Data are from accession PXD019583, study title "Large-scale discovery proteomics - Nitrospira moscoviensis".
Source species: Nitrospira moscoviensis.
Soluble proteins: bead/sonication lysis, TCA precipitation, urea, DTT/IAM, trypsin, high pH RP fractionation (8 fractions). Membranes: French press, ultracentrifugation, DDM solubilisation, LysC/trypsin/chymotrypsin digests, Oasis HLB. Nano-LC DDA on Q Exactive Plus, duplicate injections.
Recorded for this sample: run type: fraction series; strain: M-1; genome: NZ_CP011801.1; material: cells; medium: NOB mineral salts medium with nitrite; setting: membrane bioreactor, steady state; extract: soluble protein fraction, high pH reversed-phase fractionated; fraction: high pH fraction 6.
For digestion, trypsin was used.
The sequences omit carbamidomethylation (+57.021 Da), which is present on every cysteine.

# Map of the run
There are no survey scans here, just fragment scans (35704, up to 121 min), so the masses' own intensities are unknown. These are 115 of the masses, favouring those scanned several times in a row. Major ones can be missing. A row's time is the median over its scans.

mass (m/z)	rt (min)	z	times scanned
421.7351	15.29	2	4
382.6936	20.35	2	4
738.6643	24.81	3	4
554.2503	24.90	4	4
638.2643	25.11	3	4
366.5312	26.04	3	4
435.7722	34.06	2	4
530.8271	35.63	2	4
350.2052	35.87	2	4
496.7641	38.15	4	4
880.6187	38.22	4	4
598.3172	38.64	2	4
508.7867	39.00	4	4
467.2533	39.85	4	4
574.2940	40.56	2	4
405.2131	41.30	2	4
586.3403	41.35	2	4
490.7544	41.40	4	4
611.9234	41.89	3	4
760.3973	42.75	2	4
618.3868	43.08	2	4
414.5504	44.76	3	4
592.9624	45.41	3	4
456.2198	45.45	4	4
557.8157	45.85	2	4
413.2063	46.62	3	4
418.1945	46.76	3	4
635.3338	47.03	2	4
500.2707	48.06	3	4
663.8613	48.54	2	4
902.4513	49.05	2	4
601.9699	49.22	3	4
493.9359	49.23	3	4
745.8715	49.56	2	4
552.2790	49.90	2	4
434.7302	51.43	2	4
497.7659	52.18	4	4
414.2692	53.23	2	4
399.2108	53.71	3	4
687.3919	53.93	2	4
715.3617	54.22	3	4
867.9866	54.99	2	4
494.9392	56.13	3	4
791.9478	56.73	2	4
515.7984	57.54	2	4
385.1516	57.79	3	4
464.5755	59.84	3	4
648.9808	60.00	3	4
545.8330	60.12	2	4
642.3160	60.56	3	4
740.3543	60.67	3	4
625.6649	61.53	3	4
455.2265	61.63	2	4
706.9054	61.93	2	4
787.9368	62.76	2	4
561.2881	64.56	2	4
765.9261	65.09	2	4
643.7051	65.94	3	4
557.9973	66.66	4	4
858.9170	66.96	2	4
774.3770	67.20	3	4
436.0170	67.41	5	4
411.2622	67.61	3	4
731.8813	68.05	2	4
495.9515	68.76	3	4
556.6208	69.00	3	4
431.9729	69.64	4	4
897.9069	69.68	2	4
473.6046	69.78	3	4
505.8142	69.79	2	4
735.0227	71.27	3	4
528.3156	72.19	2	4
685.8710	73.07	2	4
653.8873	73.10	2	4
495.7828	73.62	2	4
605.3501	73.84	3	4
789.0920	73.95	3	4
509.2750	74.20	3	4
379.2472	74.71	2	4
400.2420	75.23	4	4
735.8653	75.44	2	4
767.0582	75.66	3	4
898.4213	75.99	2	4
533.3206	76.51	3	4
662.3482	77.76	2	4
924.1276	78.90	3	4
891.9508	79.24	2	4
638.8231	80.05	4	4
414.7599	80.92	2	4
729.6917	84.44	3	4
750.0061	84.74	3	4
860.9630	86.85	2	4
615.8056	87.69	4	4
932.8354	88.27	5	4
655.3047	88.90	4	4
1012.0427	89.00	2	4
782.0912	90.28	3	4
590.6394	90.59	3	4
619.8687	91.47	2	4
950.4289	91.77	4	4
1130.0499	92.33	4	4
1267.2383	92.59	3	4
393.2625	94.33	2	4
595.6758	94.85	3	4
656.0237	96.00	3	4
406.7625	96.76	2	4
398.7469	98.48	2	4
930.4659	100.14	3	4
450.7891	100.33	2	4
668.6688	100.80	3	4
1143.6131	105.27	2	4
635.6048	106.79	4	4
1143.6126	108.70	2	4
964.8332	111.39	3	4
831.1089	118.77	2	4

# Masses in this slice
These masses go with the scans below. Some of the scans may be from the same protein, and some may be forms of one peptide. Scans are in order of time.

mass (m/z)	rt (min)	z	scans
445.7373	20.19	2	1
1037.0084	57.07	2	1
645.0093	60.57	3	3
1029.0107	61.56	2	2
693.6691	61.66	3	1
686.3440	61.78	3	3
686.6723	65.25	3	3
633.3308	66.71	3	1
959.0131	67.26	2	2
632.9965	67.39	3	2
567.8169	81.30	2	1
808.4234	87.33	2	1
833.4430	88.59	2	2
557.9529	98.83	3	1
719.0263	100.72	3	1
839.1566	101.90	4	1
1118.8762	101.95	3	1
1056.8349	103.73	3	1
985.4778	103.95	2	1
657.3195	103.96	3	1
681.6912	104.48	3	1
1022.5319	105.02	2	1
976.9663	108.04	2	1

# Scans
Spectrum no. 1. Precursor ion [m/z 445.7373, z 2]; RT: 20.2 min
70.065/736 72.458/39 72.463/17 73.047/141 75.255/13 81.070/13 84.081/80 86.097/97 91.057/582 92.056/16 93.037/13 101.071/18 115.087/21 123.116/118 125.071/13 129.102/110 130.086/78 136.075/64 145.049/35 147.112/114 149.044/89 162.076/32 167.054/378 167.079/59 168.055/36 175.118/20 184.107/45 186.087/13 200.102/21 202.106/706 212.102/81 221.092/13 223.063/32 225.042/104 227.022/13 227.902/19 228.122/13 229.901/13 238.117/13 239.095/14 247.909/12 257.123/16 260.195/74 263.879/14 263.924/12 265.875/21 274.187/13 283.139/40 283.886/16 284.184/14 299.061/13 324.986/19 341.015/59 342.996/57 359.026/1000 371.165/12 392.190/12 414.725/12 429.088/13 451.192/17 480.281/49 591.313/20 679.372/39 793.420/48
Peptide matches:
#1 PNAQGYLK: 0.80
Protein: Putative monohem cytochrome c (NITMOv2_3641, A0A0K2GGE8), if the peptide is right
Peaks accounted for: imm. P = 70.065; y1 = 147.112; y1-H2O = 129.102; imm. L/I = 86.097; b2 = 212.102; imm. K-NH3 = 84.081; y1-NH3 = 130.086; y2 = 260.195; imm. Y = 136.075; y4 = 480.281; y7 = 793.420; a2 = 184.107; b3 = 283.139; y6 = 679.372; y5-NH3 = 591.313; imm. Q = 101.071; b5-NH3 = 451.192; internal AQG = 257.123; internal NAQG = 371.165

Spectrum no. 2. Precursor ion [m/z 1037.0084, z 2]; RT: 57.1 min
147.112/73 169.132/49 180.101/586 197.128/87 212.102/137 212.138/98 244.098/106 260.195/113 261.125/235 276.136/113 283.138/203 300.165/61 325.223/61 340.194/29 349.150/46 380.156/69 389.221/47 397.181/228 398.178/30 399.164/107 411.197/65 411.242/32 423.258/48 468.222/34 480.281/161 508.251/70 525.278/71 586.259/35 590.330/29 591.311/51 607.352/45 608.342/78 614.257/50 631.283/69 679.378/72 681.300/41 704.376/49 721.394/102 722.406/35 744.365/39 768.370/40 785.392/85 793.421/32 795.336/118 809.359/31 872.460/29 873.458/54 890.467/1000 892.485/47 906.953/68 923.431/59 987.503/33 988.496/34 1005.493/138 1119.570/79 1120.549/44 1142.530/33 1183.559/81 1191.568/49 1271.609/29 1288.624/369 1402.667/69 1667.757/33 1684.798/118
Peptide matches:
#1 LM[Oxidation]KPNANPWDPNAQGYLK: 0.99
Protein: Putative monohem cytochrome c (NITMOv2_3641, A0A0K2GGE8)
Peaks accounted for: y8 = 890.467; y11 = 1288.624; b2 = 261.125; internal PNAN = 397.181; internal PNA = 283.138; y4 = 480.281; y9 = 1005.493; internal PN = 212.102; y15 = 1684.798; y2 = 260.195; internal M[Oxidation]K = 276.136; internal PWD = 399.164; b7-CH4SO = 721.394; b2-CH4SO = 197.128; b7 = 785.392; b10 = 1183.559; y5 = 608.342; y1 = 147.112; y6 = 679.378; internal PNAQGY = 631.283; y12 = 1402.667; y16(2+) = 906.953; internal PNAQ = 411.197; b3-CH4SO = 325.223; y5-NH3 = 591.311; y10 = 1191.568; y3 = 423.258; b3 = 389.221; internal QGY = 349.150; b6-CH4SO = 607.352; internal PWDPNA = 681.300; b7-NH3 = 768.370; y15-NH3 = 1667.757; y7 = 793.421; internal NPW = 398.178; y11-NH3 = 1271.609; internal KPN = 340.194

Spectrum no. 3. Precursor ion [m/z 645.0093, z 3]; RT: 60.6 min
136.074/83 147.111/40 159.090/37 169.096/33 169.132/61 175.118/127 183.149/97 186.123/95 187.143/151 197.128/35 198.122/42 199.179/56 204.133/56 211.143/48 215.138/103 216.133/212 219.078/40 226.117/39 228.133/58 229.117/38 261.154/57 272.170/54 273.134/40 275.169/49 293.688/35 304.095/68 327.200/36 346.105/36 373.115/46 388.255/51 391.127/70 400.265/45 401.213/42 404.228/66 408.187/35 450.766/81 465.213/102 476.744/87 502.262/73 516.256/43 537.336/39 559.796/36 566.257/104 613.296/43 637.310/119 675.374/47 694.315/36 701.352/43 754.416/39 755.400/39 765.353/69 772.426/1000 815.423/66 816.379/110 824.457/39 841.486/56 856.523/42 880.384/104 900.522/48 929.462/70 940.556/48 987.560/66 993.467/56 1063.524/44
Peptide matches:
#1 FKQPILNVLDAQTGM[Oxidation]NK: 0.99
Protein: Putative monohem cytochrome c (NITMOv2_3641, A0A0K2GGE8)
Peaks accounted for: y8-CH4SO = 816.379; y5 = 566.257; y8 = 880.384; y4 = 465.213; y5-CH4SO = 502.262; y9-CH4SO = 929.462; y7 = 765.353; b3 = 404.228; y2 = 261.154; y9 = 993.467; b7 = 841.486; b8 = 940.556; b12-H2O(2+) = 675.374; y7-CH4SO = 701.352; y4-CH4SO = 401.213; y1 = 147.111; b7-NH3 = 824.457; b14-H2O(2+) = 754.416; y6 = 694.315; y3 = 408.187

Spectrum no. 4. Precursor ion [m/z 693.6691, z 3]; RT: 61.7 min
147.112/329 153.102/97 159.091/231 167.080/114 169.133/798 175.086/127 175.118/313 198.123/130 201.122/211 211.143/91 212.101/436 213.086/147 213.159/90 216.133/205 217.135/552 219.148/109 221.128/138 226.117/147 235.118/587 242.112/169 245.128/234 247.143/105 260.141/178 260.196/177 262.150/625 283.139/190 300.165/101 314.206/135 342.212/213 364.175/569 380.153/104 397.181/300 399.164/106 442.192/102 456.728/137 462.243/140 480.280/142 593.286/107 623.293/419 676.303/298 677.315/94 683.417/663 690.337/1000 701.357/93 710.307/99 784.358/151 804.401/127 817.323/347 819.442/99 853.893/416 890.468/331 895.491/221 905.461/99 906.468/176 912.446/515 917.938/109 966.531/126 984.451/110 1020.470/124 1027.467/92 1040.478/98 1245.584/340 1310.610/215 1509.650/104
Peptide matches: unassigned

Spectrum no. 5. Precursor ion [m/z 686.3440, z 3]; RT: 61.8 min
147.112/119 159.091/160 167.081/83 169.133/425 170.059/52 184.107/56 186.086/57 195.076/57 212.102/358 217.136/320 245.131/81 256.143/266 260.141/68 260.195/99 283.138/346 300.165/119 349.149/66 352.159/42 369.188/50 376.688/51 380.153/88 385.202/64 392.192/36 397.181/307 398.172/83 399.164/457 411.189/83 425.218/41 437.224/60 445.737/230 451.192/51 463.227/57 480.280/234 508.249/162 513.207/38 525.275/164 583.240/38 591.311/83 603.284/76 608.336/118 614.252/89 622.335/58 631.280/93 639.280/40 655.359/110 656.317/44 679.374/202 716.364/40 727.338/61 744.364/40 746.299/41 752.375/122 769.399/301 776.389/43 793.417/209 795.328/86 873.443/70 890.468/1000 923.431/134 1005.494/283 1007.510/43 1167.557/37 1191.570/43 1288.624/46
Relative to scan 2, the neutral mass is about 15.99 Da lighter. Shared peaks include that scan's y4, y5, y6, y7, y8, y9, y10 and y11. Shifted by that mass: scan 2's b2 to 245.131, b7 to 769.399, b10 to 1167.557.
Peptide matches:
#1 LMKPNANPWDPNAQGYLK: 0.99
Protein: Putative monohem cytochrome c (NITMOv2_3641, A0A0K2GGE8)
Peaks accounted for: y8 = 890.468; internal PWD = 399.164; internal PN = 212.102; internal PNA = 283.138; a2 = 217.136; internal PNAN = 397.181; b7 = 769.399; y9 = 1005.494; y4 = 480.280; y8(2+) = 445.737; y7 = 793.417; y6 = 679.374; imm. W = 159.091; b7-NH3 = 752.375; y1 = 147.112; y5 = 608.336; b6 = 655.359; y2 = 260.195; internal PNAQGY = 631.280; y5-NH3 = 591.311; b2 = 245.131; y8-NH3 = 873.443; internal MK = 260.141; internal QGY = 349.149; b7(2+) = 385.202; y8-NH3(2+) = 437.224; internal NA = 186.086; internal PN-CO = 184.107; b7-NH3(2+) = 376.688; y11 = 1288.624; y10 = 1191.570; y7-NH3 = 776.389; b8-NH3(2+) = 425.218; internal NPWD = 513.207; b10 = 1167.557

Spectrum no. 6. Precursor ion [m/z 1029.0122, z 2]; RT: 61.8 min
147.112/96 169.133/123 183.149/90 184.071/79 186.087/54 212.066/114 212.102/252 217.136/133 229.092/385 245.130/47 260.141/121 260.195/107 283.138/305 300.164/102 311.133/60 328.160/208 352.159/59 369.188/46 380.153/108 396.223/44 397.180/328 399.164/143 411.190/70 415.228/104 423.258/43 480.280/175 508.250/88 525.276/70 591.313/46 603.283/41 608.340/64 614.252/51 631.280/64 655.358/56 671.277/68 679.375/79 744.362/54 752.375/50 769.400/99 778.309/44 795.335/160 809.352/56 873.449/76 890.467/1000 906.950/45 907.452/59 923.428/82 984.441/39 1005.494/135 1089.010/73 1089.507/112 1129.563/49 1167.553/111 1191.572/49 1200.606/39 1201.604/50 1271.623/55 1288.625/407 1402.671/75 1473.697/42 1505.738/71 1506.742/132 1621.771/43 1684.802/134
The same neutral mass as scan 5, at another charge and at about the same time. The peaks in common include that scan's y2, y4, y5, y6, y8, y9, y10 and y11.
Peptide matches:
#1 LMKPNANPWDPNAQGYLK: 0.99
Protein: Putative monohem cytochrome c (NITMOv2_3641, A0A0K2GGE8)
Peaks accounted for: y8 = 890.467; y11 = 1288.625; internal PNAN = 397.180; internal PNA = 283.138; internal PN = 212.102; y4 = 480.280; internal PWD = 399.164; y9 = 1005.494; y15 = 1684.802; a2 = 217.136; internal MK = 260.141; b10 = 1167.553; y2 = 260.195; b7 = 769.400; y1 = 147.112; y6 = 679.375; y8-NH3 = 873.449; y12 = 1402.671; internal PNAQGY = 631.280; y5 = 608.340; y16(2+) M+1 = 907.452; b6 = 655.358; internal NA = 186.087; b7-NH3 = 752.375; y10 = 1191.572; b2 = 245.130; y5-NH3 = 591.313; y16(2+) = 906.950; y3 = 423.258; y13 = 1473.697

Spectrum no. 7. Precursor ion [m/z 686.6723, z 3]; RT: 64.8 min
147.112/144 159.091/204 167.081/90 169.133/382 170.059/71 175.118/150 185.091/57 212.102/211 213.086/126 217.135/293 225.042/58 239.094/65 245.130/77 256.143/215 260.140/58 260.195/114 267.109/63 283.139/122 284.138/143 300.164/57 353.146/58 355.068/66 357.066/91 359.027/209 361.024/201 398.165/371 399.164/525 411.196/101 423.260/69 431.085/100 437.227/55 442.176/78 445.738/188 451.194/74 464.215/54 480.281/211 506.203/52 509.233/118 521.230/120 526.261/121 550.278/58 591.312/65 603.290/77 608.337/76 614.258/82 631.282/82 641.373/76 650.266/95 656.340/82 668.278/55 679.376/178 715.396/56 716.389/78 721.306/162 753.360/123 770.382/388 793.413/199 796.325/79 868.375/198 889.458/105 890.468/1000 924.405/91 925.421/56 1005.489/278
Against scan 5, the neutral mass is about 0.98 Da heavier. Shared peaks include scan 5's y2, y4, y5, y6, y7, y8, y8(2+) and y9. Moved by the same mass: that scan's b6 to 656.340, b7 to 770.382.
Peptide matches:
#1 LMKPN[Deamidated]ANPWDPNAQGYLK: 0.90
Protein: Putative monohem cytochrome c (NITMOv2_3641, A0A0K2GGE8)
Peaks accounted for: y8 = 890.468; internal PWD = 399.164; b7 = 770.382; internal PN[Deamidated]AN = 398.165; a2 = 217.135; y9 = 1005.489; internal PW-CO = 256.143; internal NP = 212.102; y4 = 480.281; imm. W = 159.091; y7 = 793.413; y8(2+) = 445.738; y6 = 679.376; y1 = 147.112; internal PW = 284.138; internal PN[Deamidated] = 213.086; b7-NH3 = 753.360; internal ANP = 283.139; y2 = 260.195; internal PNAQ = 411.196; internal PNAQGY = 631.282; b6 = 656.340; b2 = 245.130; y5 = 608.337; y3 = 423.260; y5-NH3 = 591.312; internal MK = 260.140; internal PN[Deamidated]-CO = 185.091; y8-NH3(2+) = 437.227

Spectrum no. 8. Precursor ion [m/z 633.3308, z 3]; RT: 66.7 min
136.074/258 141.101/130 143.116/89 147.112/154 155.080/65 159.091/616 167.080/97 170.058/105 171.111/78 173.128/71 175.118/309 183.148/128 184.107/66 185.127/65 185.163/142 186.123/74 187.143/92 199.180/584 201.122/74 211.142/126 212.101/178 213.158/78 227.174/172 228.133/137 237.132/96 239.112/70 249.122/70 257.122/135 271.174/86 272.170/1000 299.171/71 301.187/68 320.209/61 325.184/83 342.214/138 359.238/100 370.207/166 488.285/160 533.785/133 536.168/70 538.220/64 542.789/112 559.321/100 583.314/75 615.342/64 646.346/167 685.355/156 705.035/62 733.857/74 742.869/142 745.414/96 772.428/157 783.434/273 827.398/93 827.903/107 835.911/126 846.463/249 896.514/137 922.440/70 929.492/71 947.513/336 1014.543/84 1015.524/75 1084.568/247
Peptide matches:
#1 ILWN[Deamidated]GEVHTTVSAEAIR with an M+1 precursor: 0.90
Protein: CRISPR-associated protein Cas7/Cst2/DevR (devR, A0A0K2GBH8)
Peaks accounted for: imm. W = 159.091; a2 = 199.180; y9 = 947.513; y1 = 175.118; y8 = 846.463; y10 = 1084.568; b2 = 227.174; y6 = 646.346; y4 = 488.285; y13(2+) = 685.355; y14(2+) = 742.869; y3-NH3 = 342.214; y10-H2O(2+) = 533.785; y15(2+) = 835.911; y10(2+) = 542.789; y15-NH3(2+) M+1 = 827.903; y3 = 359.238; y5 = 559.321; y7 = 745.414; internal VH = 237.132; y15-NH3(2+) = 827.398; y2-NH3 = 271.174; y11-H2O(2+) = 583.314; internal TV = 201.122; y14-H2O(2+) = 733.857; internal TV-CO = 173.128; y9-H2O = 929.492; internal HT = 239.112; internal AI = 185.127

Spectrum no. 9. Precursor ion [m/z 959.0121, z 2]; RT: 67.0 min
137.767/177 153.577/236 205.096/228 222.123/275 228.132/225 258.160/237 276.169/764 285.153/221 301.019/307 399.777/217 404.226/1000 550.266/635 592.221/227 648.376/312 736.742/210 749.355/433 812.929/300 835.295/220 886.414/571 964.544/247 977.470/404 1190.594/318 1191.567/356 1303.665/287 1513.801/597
Compared with scan 3, this peptide measures about 16.00 Da lighter. Recurring here: that scan's b3. Moved by the same mass: scan 3's y5 to 550.266, y7 to 749.355, y9 to 977.470.
Peptide matches:
#1 FKQPILNVLDAQTGMNK: 0.90
Protein: Putative monohem cytochrome c (NITMOv2_3641, A0A0K2GGE8)
Peaks accounted for: b3 = 404.226; b2 = 276.169; y5 = 550.266; y14 = 1513.801; y7 = 749.355; y9 = 977.470; y11 = 1190.594; y15-NH3(2+) = 812.929; y12 = 1303.665; b2-H2O = 258.160; internal LN = 228.132

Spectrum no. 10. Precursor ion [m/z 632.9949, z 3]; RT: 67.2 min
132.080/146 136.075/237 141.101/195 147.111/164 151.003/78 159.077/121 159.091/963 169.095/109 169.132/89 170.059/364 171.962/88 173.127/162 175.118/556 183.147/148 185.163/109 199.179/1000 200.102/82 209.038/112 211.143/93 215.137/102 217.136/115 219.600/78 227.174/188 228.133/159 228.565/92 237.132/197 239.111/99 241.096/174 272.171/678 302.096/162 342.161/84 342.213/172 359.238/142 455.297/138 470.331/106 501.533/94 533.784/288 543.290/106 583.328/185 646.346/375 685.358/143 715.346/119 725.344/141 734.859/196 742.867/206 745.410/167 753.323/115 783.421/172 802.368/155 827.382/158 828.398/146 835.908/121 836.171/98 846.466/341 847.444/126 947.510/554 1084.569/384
Peptide matches:
#1 ILWN[Deamidated]GEVHTTVSAEAIR: 0.90
Protein: CRISPR-associated protein Cas7/Cst2/DevR (devR, A0A0K2GBH8)
Peaks accounted for: a2 = 199.179; imm. W = 159.091; y1 = 175.118; y9 = 947.510; y10 = 1084.569; y6 = 646.346; y8 = 846.466; y10-H2O(2+) = 533.784; y14(2+) = 742.867; internal VH = 237.132; b2 = 227.174; y3-NH3 = 342.213; y7 = 745.410; internal N[Deamidated]GE = 302.096; y13(2+) = 685.358; y3 = 359.238; y15(2+) = 835.908; internal SA = 159.077; internal HT = 239.111

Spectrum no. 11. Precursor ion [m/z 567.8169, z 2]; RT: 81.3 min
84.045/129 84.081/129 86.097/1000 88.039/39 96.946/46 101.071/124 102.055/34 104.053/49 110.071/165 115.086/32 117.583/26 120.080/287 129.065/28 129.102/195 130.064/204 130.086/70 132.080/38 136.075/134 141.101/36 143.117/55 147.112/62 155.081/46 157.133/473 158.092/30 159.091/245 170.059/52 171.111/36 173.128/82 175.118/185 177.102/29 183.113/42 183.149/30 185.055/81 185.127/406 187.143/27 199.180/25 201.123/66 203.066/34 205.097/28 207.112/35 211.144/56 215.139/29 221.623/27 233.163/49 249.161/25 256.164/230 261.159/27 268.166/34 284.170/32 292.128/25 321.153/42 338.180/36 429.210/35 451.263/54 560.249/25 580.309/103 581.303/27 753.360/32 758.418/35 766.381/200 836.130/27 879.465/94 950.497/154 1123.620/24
Peptide matches:
#1 ALALWELYR: 0.99
Protein: Fido domain-containing protein (NITMOv2_4368, A0A0K2GIP9)
Peaks accounted for: imm. L/I = 86.097; a2 = 157.133; b2 = 185.127; imm. W = 159.091; b3 = 256.164; y5 = 766.381; y1 = 175.118; y7 = 950.497; imm. Y = 136.075; imm. E-H2O = 84.045; y4 = 580.309; y6 = 879.465; y3 = 451.263; y2-NH3 = 321.153; y2 = 338.180; internal LWE = 429.210; imm. E = 102.055; y1-NH3 = 158.092

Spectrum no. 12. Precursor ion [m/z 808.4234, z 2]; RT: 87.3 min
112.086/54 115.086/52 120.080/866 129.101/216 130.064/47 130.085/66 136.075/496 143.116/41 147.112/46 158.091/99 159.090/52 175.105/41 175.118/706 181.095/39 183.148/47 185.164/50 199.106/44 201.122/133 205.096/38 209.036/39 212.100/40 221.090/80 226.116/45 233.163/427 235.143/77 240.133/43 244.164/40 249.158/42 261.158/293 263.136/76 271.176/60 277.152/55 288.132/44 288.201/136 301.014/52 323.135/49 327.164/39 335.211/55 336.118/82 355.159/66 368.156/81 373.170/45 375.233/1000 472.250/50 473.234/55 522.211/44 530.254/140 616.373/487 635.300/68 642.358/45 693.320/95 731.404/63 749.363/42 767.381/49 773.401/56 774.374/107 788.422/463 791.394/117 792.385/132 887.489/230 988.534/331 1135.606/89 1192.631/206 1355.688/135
Peptide matches:
#1 FLYGFTVGDGTVAIR: 0.99
Protein: CRISPR-associated protein Cas7/Cst2/DevR (devR, A0A0K2GBH8)
Peaks accounted for: imm. F = 120.080; y1 = 175.118; imm. Y = 136.075; y6 = 616.373; y8 = 788.422; a2 = 233.163; y10 = 988.534; b2 = 261.158; y9 = 887.489; y12 = 1192.631; y2 = 288.201; y13 = 1355.688; internal TV = 201.122; y1-NH3 = 158.091; y11 = 1135.606; internal YGF = 368.156; internal YG = 221.090; y7 = 731.404; y2-NH3 = 271.176; internal LY = 277.152; imm. R-NH3 = 112.086; internal TVGD = 373.170; internal LY-CO = 249.158; internal GF = 205.096

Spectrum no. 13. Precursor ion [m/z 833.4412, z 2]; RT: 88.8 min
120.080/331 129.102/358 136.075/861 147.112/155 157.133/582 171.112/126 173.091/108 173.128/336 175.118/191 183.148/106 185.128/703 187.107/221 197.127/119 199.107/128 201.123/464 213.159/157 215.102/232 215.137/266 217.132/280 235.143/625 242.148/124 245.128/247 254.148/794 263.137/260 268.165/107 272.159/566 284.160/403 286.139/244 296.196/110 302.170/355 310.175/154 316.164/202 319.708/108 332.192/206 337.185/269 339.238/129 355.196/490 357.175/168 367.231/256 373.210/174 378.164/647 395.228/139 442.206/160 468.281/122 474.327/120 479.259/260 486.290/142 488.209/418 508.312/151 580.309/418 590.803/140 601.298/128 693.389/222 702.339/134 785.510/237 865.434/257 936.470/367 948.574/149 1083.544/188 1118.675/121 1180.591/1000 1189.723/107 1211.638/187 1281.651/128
Peptide matches:
#1 ALSLTPFAGDITFNAK: 0.99
Protein: CRISPR-associated protein Cas7/Cst2/DevR (devR, A0A0K2GBH8)
Peaks accounted for: y11 = 1180.591; b3-H2O = 254.148; b2 = 185.128; a2 = 157.133; b3 = 272.159; y2-NH3 = 201.123; internal PFAGD = 488.209; y5 = 580.309; internal SLT-H2O = 284.160; y9 = 936.470; y1-H2O = 129.102; internal SLT = 302.170; imm. F = 120.080; internal PF-CO = 217.132; internal LT = 215.137; y4 = 479.259; y8 = 865.434; b4-H2O = 367.231; internal PF = 245.128; internal GDI = 286.139; y6 = 693.389; y3 = 332.192; internal PFA = 316.164; y10 = 1083.544; internal AGDI = 357.175; y1 = 147.112; b5 = 486.290; y11(2+) = 590.803; internal PFAGDI = 601.298; y12 = 1281.651; internal TP = 199.107; internal TP-CO = 171.112; b5-H2O = 468.281; internal LT-H2O = 197.127
Likely co-fragmented peptide: YVDVAAVYPTITILK, 2+, precursor 833.48. Ions: b2 = 263.137; b3 = 378.164; y4 = 474.327; y7 = 785.510; y8 = 948.574; y10 = 1118.675

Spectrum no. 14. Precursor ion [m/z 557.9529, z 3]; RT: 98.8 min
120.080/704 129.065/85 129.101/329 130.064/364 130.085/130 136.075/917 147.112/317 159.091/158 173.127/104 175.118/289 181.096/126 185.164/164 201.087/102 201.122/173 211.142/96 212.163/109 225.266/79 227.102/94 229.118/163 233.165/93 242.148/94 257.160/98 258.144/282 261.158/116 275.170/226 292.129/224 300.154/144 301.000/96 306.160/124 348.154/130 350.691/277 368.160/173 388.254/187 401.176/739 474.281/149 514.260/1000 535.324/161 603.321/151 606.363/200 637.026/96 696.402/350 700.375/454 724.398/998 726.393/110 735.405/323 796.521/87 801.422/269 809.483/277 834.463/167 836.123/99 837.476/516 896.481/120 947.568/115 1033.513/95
Peptide matches:
#1 YQYGFVLTPEWLR: 0.99
Protein: CRISPR-associated protein Cas7/Cst2/DevR (devR, A0A0K2GBH8)
Peaks accounted for: imm. Y = 136.075; imm. F = 120.080; y5 = 700.375; y1 = 175.118; y5(2+) = 350.691; y6 = 801.422; b2 = 292.129; internal YGF = 368.160; imm. W = 159.091; y4 = 603.321; y3 = 474.281
Likely co-fragmented peptide: REDIPLLVEAFLQK, 3+, precursor 557.65. Ions: y1 = 147.112; y2 = 275.170; y3 = 388.254; b3 = 401.176; b4 = 514.260; y4 = 535.324; y5 = 606.363; b6 = 724.398; y6 = 735.405; b7 = 837.476

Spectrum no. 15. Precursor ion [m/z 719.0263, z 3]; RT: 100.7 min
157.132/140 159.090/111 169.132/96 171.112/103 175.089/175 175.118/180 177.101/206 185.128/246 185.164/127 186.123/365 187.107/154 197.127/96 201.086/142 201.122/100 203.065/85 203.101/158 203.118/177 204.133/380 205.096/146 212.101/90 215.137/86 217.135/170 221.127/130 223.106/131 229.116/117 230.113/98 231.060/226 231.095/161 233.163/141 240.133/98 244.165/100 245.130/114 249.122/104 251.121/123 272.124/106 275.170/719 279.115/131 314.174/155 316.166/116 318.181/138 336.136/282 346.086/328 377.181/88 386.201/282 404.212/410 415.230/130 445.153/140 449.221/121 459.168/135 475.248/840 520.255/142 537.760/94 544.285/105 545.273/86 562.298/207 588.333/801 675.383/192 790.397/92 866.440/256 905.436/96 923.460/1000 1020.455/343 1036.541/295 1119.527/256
Peptide matches:
#1 GKQTFIDDDVLGFMLAEAGK: 0.99
Protein: CRISPR-associated protein Cas7/Cst2/DevR (devR, A0A0K2GBH8)
Peaks accounted for: y9 = 923.460; y5 = 475.248; y6 = 588.333; y3 = 275.170; y4 = 404.212; y2 = 204.133; b2 = 186.123; b9 = 1020.455; internal DDD = 346.086; y10 = 1036.541; internal GFM = 336.136; y4-H2O = 386.201; b10 = 1119.527; y8 = 866.440; internal LA = 185.128; internal DD = 231.060; b5 = 562.298; internal GF-CO = 177.101; b6 = 675.383; internal ML-CO = 217.135; y2-NH3 = 187.107; internal GF = 205.096; internal AE = 201.086; internal LA-CO = 157.132; internal DDDV = 445.153; internal LGF = 318.181; internal IDDD = 459.168; internal FM = 279.115; b4 = 415.230; internal TF-CO = 221.127; internal FM-CO = 251.121; internal LGFM = 449.221; internal ID = 229.116; internal MLA = 316.166; internal ML = 245.130; internal AEA = 272.124; b5-H2O = 544.285; internal TF = 249.122; internal LG = 171.112; internal ID-CO = 201.122; internal QT = 230.113; b8 = 905.436; internal QT-H2O = 212.101; internal QTF = 377.181; b5-NH3 = 545.273; internal DD-CO = 203.065

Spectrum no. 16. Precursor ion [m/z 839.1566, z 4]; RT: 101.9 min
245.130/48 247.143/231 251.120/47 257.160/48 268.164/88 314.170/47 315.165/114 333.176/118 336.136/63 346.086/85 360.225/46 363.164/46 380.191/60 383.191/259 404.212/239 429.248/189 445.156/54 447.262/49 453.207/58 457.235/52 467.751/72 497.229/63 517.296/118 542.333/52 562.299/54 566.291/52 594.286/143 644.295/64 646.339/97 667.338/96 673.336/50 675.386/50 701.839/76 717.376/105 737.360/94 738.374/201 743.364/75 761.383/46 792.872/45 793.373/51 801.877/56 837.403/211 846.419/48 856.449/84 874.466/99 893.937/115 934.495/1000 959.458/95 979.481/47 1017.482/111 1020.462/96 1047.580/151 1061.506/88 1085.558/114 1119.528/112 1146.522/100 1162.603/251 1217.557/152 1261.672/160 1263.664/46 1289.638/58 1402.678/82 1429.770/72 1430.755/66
Against scan 15, this peptide measures about 1198.54 Da heavier. Shared peaks include that scan's b5, b6, b9 and b10. Moved by the same mass: that scan's y2 to 1402.678 (y14 here).
Peptide matches:
#1 GKQTFIDDDVLGFMLAEAGKAEGNEAEIAEGK: 0.99
Protein: CRISPR-associated protein Cas7/Cst2/DevR (devR, A0A0K2GBH8)
Peaks accounted for: y4 = 404.212; y17(2+) = 837.403; y12 = 1217.557; y5 = 517.296; y3 = 333.176; y18(2+) = 893.937; y3-H2O = 315.165; b10 = 1119.528; y10 = 1017.482; y7 = 717.376; y11 = 1146.522; y6 = 646.339; b9 = 1020.462; y19(2+) = 959.458; y15(2+) = 737.360; y21(2+) = 1061.506; internal DDD = 346.086; y14 = 1402.678; y14(2+) = 701.839; internal GFM = 336.136; b12 = 1289.638; y16(2+) = 801.877; b5 = 562.299; internal DDDV = 445.156; y16-NH3(2+) = 793.373; b6 = 675.386; y13(2+) = 673.336; y8 = 846.419; internal AGK = 257.160; internal LAE = 314.170; y16-H2O(2+) = 792.872

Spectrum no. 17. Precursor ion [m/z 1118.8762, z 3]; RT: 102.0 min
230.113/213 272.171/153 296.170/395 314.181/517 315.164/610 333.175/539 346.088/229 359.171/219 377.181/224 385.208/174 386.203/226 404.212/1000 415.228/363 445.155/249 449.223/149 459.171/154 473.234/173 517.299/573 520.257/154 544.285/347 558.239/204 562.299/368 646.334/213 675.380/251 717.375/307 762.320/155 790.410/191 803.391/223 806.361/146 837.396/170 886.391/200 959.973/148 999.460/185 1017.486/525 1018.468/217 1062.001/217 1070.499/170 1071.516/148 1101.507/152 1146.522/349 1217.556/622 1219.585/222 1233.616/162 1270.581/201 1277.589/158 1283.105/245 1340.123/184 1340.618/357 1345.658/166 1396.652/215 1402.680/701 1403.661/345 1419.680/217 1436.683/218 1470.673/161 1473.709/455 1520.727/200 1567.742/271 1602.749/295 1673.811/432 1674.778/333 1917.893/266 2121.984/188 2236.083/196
Peptide matches:
#1 GKQTFIDDDVLGFMLAEAGKAEGNEAEIAEGK with an M+1 precursor: 0.99
Protein: CRISPR-associated protein Cas7/Cst2/DevR (devR, A0A0K2GBH8)
Peaks accounted for: y4 = 404.212; y14 = 1402.680; y12 = 1217.556; y3-H2O = 315.164; y5 = 517.299; y3 = 333.175; y10 = 1017.486; b3 = 314.181; y15 = 1473.709; y17 = 1673.811; b3-H2O = 296.170; b5 = 562.299; b4 = 415.228; y26(2+) M+1 = 1340.618; y11 = 1146.522; b5-H2O = 544.285; y7 = 717.375; y16 = 1602.749; b14 = 1567.742; y19 = 1917.893; b6 = 675.380; internal DDDV = 445.155; internal DDD = 346.088; y4-H2O = 386.203; internal QTF = 377.181; internal QTF-H2O = 359.171; b13 = 1436.683; b13-NH3 = 1419.680; y27(2+) = 1396.652; internal QT = 230.113; y6 = 646.334; y29(2+) = 1520.727; b7 = 790.410; y21 = 2121.984; y10-H2O = 999.460; y26(2+) = 1340.123; internal DVLG = 385.208; y17(2+) = 837.396; y13 = 1345.658; internal IDDD = 459.171; b10-H2O = 1101.507; internal LGFM = 449.223

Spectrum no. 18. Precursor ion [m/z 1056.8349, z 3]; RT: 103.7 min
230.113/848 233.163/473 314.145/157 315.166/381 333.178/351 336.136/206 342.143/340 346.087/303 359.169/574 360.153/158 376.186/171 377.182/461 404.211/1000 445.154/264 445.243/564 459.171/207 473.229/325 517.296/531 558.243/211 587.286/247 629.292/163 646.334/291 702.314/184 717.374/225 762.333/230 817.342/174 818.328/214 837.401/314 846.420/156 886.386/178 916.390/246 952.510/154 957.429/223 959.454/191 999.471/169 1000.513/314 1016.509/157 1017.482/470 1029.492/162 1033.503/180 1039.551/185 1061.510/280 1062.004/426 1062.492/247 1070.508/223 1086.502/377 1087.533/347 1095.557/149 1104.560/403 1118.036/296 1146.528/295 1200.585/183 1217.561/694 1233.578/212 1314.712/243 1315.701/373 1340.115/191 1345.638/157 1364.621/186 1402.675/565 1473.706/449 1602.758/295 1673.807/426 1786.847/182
Compared with scan 16, the neutral mass is about 185.11 Da lighter. Shared peaks include that scan's y8, y10, y11, y12, y14, y17(2+), y19(2+) and y21(2+). Moved by the same mass: that scan's b5 to 377.182 (b3 here).
Peptide matches:
#1 QTFIDDDVLGFMLAEAGKAEGNEAEIAEGK: 0.99
Protein: CRISPR-associated protein Cas7/Cst2/DevR (devR, A0A0K2GBH8)
Peaks accounted for: y4 = 404.211; b2 = 230.113; y12 = 1217.561; b3-H2O = 359.169; y14 = 1402.675; y5 = 517.296; y10 = 1017.482; b3 = 377.182; y15 = 1473.706; y21(2+) M+1 = 1062.004; y17 = 1673.807; y3-H2O = 315.166; b10-H2O = 1086.502; y3 = 333.178; y17(2+) = 837.401; internal DDD = 346.087; y22(2+) = 1118.036; y16 = 1602.758; y11 = 1146.528; y6 = 646.334; y21(2+) = 1061.510; internal DDDV = 445.154; b5-H2O = 587.286; b8-H2O = 916.390; y7 = 717.374; b7-NH3 = 818.328; b11-H2O = 1233.578; internal IDDD = 459.171; internal GFM = 336.136; y19(2+) = 959.454; y26(2+) = 1340.115; b12-H2O = 1364.621; b6-H2O = 702.314; y18 = 1786.847; b7-H2O = 817.342; internal FID = 376.186; y10-H2O = 999.471; b9-H2O = 1029.492; b3-NH3 = 360.153; y13 = 1345.638; y8 = 846.420

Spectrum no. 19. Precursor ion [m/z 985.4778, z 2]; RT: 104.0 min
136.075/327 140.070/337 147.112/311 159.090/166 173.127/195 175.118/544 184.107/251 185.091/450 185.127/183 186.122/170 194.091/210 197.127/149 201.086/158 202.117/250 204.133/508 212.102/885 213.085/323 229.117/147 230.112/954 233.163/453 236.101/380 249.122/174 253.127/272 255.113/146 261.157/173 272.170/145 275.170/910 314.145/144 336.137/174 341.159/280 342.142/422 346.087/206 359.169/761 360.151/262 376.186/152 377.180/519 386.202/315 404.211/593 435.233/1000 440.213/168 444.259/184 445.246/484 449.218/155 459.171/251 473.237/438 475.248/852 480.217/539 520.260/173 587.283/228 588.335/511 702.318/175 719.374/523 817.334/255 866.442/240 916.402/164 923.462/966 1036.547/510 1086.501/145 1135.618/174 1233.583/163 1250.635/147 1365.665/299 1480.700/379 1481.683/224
Against scan 15, this peptide measures about 185.12 Da lighter. Shared peaks include scan 15's y2, y3, y4, y5, y6, y8, y9 and y10. Moved by the same mass: that scan's b4 to 230.112 (b2 here), b5 to 377.180 (b3 here).
Peptide matches:
#1 QTFIDDDVLGFMLAEAGK: 0.99
Protein: CRISPR-associated protein Cas7/Cst2/DevR (devR, A0A0K2GBH8)
Peaks accounted for: y9 = 923.462; b2 = 230.112; y3 = 275.170; b2-H2O = 212.102; y5 = 475.248; b3-H2O = 359.169; y4 = 404.211; y7 = 719.374; b3 = 377.180; y6 = 588.335; y10 = 1036.547; y2 = 204.133; internal FI-CO = 233.163; b4-NH3 = 473.237; y14 = 1480.700; b2-NH3 = 213.085; y4-H2O = 386.202; y1 = 147.112; y13 = 1365.665; b3-NH3 = 360.151; b7-H2O = 817.334; internal IDDD = 459.171; a2 = 202.117; y8 = 866.442; b5-H2O = 587.283; internal DDD = 346.087; internal LA = 185.127; internal GFM = 336.137; y11 = 1135.618; internal TF = 249.122; internal FI = 261.157; y2-H2O = 186.122; b8-H2O = 916.402; b11-H2O = 1233.583; internal AE = 201.086; internal LGFM = 449.218; internal FID = 376.186; y12 = 1250.635; internal ID = 229.117; b10-H2O = 1086.501

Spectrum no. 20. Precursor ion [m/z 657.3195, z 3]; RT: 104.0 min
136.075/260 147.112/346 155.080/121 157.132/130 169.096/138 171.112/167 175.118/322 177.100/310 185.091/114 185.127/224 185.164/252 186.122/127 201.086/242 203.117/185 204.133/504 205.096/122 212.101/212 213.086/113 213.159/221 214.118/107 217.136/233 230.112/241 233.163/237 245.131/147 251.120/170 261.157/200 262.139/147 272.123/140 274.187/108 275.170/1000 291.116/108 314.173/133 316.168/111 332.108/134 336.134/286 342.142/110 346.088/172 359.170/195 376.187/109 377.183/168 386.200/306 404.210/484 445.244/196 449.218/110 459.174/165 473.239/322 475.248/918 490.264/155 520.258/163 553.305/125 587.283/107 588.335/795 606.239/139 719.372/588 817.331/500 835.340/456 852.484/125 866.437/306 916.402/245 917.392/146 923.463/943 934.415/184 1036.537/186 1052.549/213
The same neutral mass as scan 19, in a different charge state and at about the same time. Shared peaks include that scan's y3, y4, y5, y6, y7, y8, y9 and y10.
Peptide matches:
#1 QTFIDDDVLGFMLAEAGK: 0.99
Protein: CRISPR-associated protein Cas7/Cst2/DevR (devR, A0A0K2GBH8)
Peaks accounted for: y3 = 275.170; y9 = 923.463; y5 = 475.248; y6 = 588.335; y7 = 719.372; y2 = 204.133; b7-H2O = 817.331; y4 = 404.210; b7 = 835.340; y1 = 147.112; b4-NH3 = 473.239; internal GF-CO = 177.100; y4-H2O = 386.200; y8 = 866.437; internal GFM = 336.134; internal VL-CO = 185.164; b8-H2O = 916.402; internal AE = 201.086; b2 = 230.112; internal FI-CO = 233.163; internal ML-CO = 217.136; internal LA = 185.127; internal VL = 213.159; b2-H2O = 212.101; internal FI = 261.157; b3-H2O = 359.170; y10 = 1036.537; b8 = 934.415; internal DDD = 346.088; b3 = 377.183; internal LG = 171.112; b4 = 490.264; internal ML = 245.131; b8-NH3 = 917.392; internal AEA = 272.123; internal LA-CO = 157.132; y2-H2O = 186.122; internal GF = 205.096; b2-NH3 = 213.086; internal MLA = 316.168; internal LGFM = 449.218; internal FID = 376.187; b5-H2O = 587.283

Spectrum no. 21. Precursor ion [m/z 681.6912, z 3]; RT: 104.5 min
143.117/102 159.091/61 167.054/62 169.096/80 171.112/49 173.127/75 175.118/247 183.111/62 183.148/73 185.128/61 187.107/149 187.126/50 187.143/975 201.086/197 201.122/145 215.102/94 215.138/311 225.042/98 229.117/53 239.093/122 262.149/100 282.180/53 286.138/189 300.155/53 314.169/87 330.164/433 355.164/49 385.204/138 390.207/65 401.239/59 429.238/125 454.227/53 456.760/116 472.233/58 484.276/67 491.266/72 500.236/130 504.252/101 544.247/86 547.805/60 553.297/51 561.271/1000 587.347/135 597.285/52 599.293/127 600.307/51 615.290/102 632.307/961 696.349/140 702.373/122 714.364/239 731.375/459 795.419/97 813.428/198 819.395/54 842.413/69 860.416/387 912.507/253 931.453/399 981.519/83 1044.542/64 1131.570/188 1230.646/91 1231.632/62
Peptide matches:
#1 TLDVVDAVVSLAEVAGNQSR: 0.99
Protein: CRISPR-associated protein Cas7/Cst2/DevR (devR, A0A0K2GBH8)
Peaks accounted for: y5 = 561.271; a2 = 187.143; y6 = 632.307; y7 = 731.375; b3 = 330.164; y9 = 931.453; y8 = 860.416; b2 = 215.138; b9 = 912.507; y1 = 175.118; b7 = 714.364; b8 = 813.428; internal AE = 201.086; internal VDA = 286.138; y11 = 1131.570; internal VS = 187.107; internal SL = 201.122; b7-H2O = 696.349; internal VVDA = 385.204; internal AV-CO = 143.117; y4 = 504.252; y2 = 262.149; b8-H2O = 795.419; internal DV = 215.102; y12 = 1230.646; internal DVV = 314.169; y5-NH3 = 544.247; b10-H2O = 981.519; internal VS-H2O = 169.096; internal SL-CO = 173.127; y8-H2O = 842.413; y3 = 390.207; y10 = 1044.542; internal SL-H2O = 183.111; internal LA = 185.128; internal LD = 229.117; internal AEV = 300.155; internal AV = 171.112

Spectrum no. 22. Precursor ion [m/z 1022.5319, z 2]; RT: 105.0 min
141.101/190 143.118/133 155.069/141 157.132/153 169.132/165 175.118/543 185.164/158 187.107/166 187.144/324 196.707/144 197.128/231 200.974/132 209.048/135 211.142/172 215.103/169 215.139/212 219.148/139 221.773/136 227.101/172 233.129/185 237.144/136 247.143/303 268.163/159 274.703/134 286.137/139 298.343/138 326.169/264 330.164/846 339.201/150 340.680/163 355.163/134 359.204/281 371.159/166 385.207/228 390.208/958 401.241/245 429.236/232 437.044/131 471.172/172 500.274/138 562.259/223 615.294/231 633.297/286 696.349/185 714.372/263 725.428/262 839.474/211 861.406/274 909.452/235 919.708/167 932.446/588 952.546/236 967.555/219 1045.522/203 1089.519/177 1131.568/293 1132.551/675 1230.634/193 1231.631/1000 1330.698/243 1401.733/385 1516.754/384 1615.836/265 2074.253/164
Against scan 21, this peptide measures about 1.00 Da heavier. The peaks in common include that scan's b2, b3, b7, y1 and y3. Moved by the same mass: that scan's y5 to 562.259, y6 to 633.297, y8 to 861.406, y9 to 932.446, y10 to 1045.522.
Peptide matches:
#1 TLDVVDAVVSLAEVAGN[Deamidated]QSR: 0.98
Protein: CRISPR-associated protein Cas7/Cst2/DevR (devR, A0A0K2GBH8)
Peaks accounted for: y12 = 1231.631; y3 = 390.208; b3 = 330.164; y11 = 1132.551; y9 = 932.446; y1 = 175.118; y14 = 1401.733; y15 = 1516.754; a2 = 187.144; y6 = 633.297; y8 = 861.406; y16 = 1615.836; b7 = 714.372; a4 = 401.241; y13 = 1330.698; b4 = 429.236; y6-H2O = 615.294; b2-H2O = 197.128; internal VVDA = 385.207; y5 = 562.259; b2 = 215.139; y10 = 1045.522; b7-H2O = 696.349; internal DV = 215.103; internal VS = 187.107; internal VDA = 286.137

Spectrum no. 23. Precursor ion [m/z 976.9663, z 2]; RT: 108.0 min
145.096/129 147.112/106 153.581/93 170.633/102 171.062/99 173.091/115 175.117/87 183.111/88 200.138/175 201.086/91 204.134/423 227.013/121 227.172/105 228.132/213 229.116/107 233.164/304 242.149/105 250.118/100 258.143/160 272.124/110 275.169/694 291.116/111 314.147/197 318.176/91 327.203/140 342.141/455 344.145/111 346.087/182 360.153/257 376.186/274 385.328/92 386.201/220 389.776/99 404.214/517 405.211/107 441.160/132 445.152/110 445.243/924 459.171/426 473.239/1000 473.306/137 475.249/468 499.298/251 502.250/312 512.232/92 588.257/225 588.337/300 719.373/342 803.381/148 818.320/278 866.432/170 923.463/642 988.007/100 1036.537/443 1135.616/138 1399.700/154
Against scan 20, the neutral mass is about 17.02 Da lighter. The peaks in common include that scan's y3, y4, y5, y6, y7, y8, y9 and y10. Moved by the same mass: that scan's b4 to 473.239, b7 to 818.320.
Peptide matches:
#1 [Gln->pyro-Glu]-QTFIDDDVLGFMLAEAGK: 0.99
Protein: CRISPR-associated protein Cas7/Cst2/DevR (devR, A0A0K2GBH8)
Peaks accounted for: b4 = 473.239; a4 = 445.243; y3 = 275.169; y9 = 923.463; y4 = 404.214; y5 = 475.249; b3-H2O = 342.141; y10 = 1036.537; internal IDDD = 459.171; y2 = 204.134; y7 = 719.373; y6 = 588.337; b7 = 818.320; internal FID = 376.186; b3 = 360.153; b5 = 588.257; y4-H2O = 386.201; internal DDD = 346.087; y8 = 866.432; y3-NH3 = 258.143; y11 = 1135.616; internal AE-CO = 173.091; internal IDD = 344.145; internal DDDV = 445.152; internal AEA = 272.124; internal ID = 229.116; y1 = 147.112; internal AE = 201.086

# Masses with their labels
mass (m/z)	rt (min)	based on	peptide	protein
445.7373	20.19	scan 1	PNAQGYLK (uncertain)	Putative monohem cytochrome c (A0A0K2GGE8), if the peptide is right
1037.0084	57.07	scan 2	LM[Oxidation]KPNANPWDPNAQGYLK	Putative monohem cytochrome c (A0A0K2GGE8)
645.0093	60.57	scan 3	FKQPILNVLDAQTGM[Oxidation]NK	Putative monohem cytochrome c (A0A0K2GGE8)
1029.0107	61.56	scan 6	LMKPNANPWDPNAQGYLK	Putative monohem cytochrome c (A0A0K2GGE8)
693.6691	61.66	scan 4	unknown	-
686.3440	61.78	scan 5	LMKPNANPWDPNAQGYLK	Putative monohem cytochrome c (A0A0K2GGE8)
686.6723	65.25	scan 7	LMKPN[Deamidated]ANPWDPNAQGYLK	Putative monohem cytochrome c (A0A0K2GGE8)
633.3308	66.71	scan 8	ILWN[Deamidated]GEVHTTVSAEAIR with an M+1 precursor	devR
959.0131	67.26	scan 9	FKQPILNVLDAQTGMNK	Putative monohem cytochrome c (A0A0K2GGE8)
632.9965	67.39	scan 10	ILWN[Deamidated]GEVHTTVSAEAIR	devR
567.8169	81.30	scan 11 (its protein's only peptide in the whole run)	ALALWELYR	Fido domain-containing protein (A0A0K2GIP9) (rests on one peptide)
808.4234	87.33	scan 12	FLYGFTVGDGTVAIR	devR
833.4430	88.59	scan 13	ALSLTPFAGDITFNAK	devR
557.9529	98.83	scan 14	YQYGFVLTPEWLR	devR
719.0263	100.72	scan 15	GKQTFIDDDVLGFMLAEAGK	devR
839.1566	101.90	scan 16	GKQTFIDDDVLGFMLAEAGKAEGNEAEIAEGK	devR
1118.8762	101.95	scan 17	GKQTFIDDDVLGFMLAEAGKAEGNEAEIAEGK with an M+1 precursor	devR
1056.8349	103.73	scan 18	QTFIDDDVLGFMLAEAGKAEGNEAEIAEGK	devR
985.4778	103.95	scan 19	QTFIDDDVLGFMLAEAGK	devR
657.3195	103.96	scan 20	QTFIDDDVLGFMLAEAGK	devR
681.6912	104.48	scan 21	TLDVVDAVVSLAEVAGNQSR	devR
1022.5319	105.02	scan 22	TLDVVDAVVSLAEVAGN[Deamidated]QSR	devR
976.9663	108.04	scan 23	[Gln->pyro-Glu]-QTFIDDDVLGFMLAEAGK	devR

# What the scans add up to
- Scans 2, 3, 5, 6, 7 and 9: 2 peptides of Putative monohem cytochrome c (NITMOv2_3641, A0A0K2GGE8). These scans cover residues 123-139 and 223-240 of its 345 residues. Scan 1 may belong here too.
- Scans 8, 10, 12, 13, 14, 15, 16, 17, 18, 19, 20, 21, 22 and 23: 9 peptides of CRISPR-associated protein Cas7/Cst2/DevR (devR, A0A0K2GBH8). These scans cover residues 33-49, 93-124, 147-162, 181-193, 198-217 and 239-253 of its 314 residues.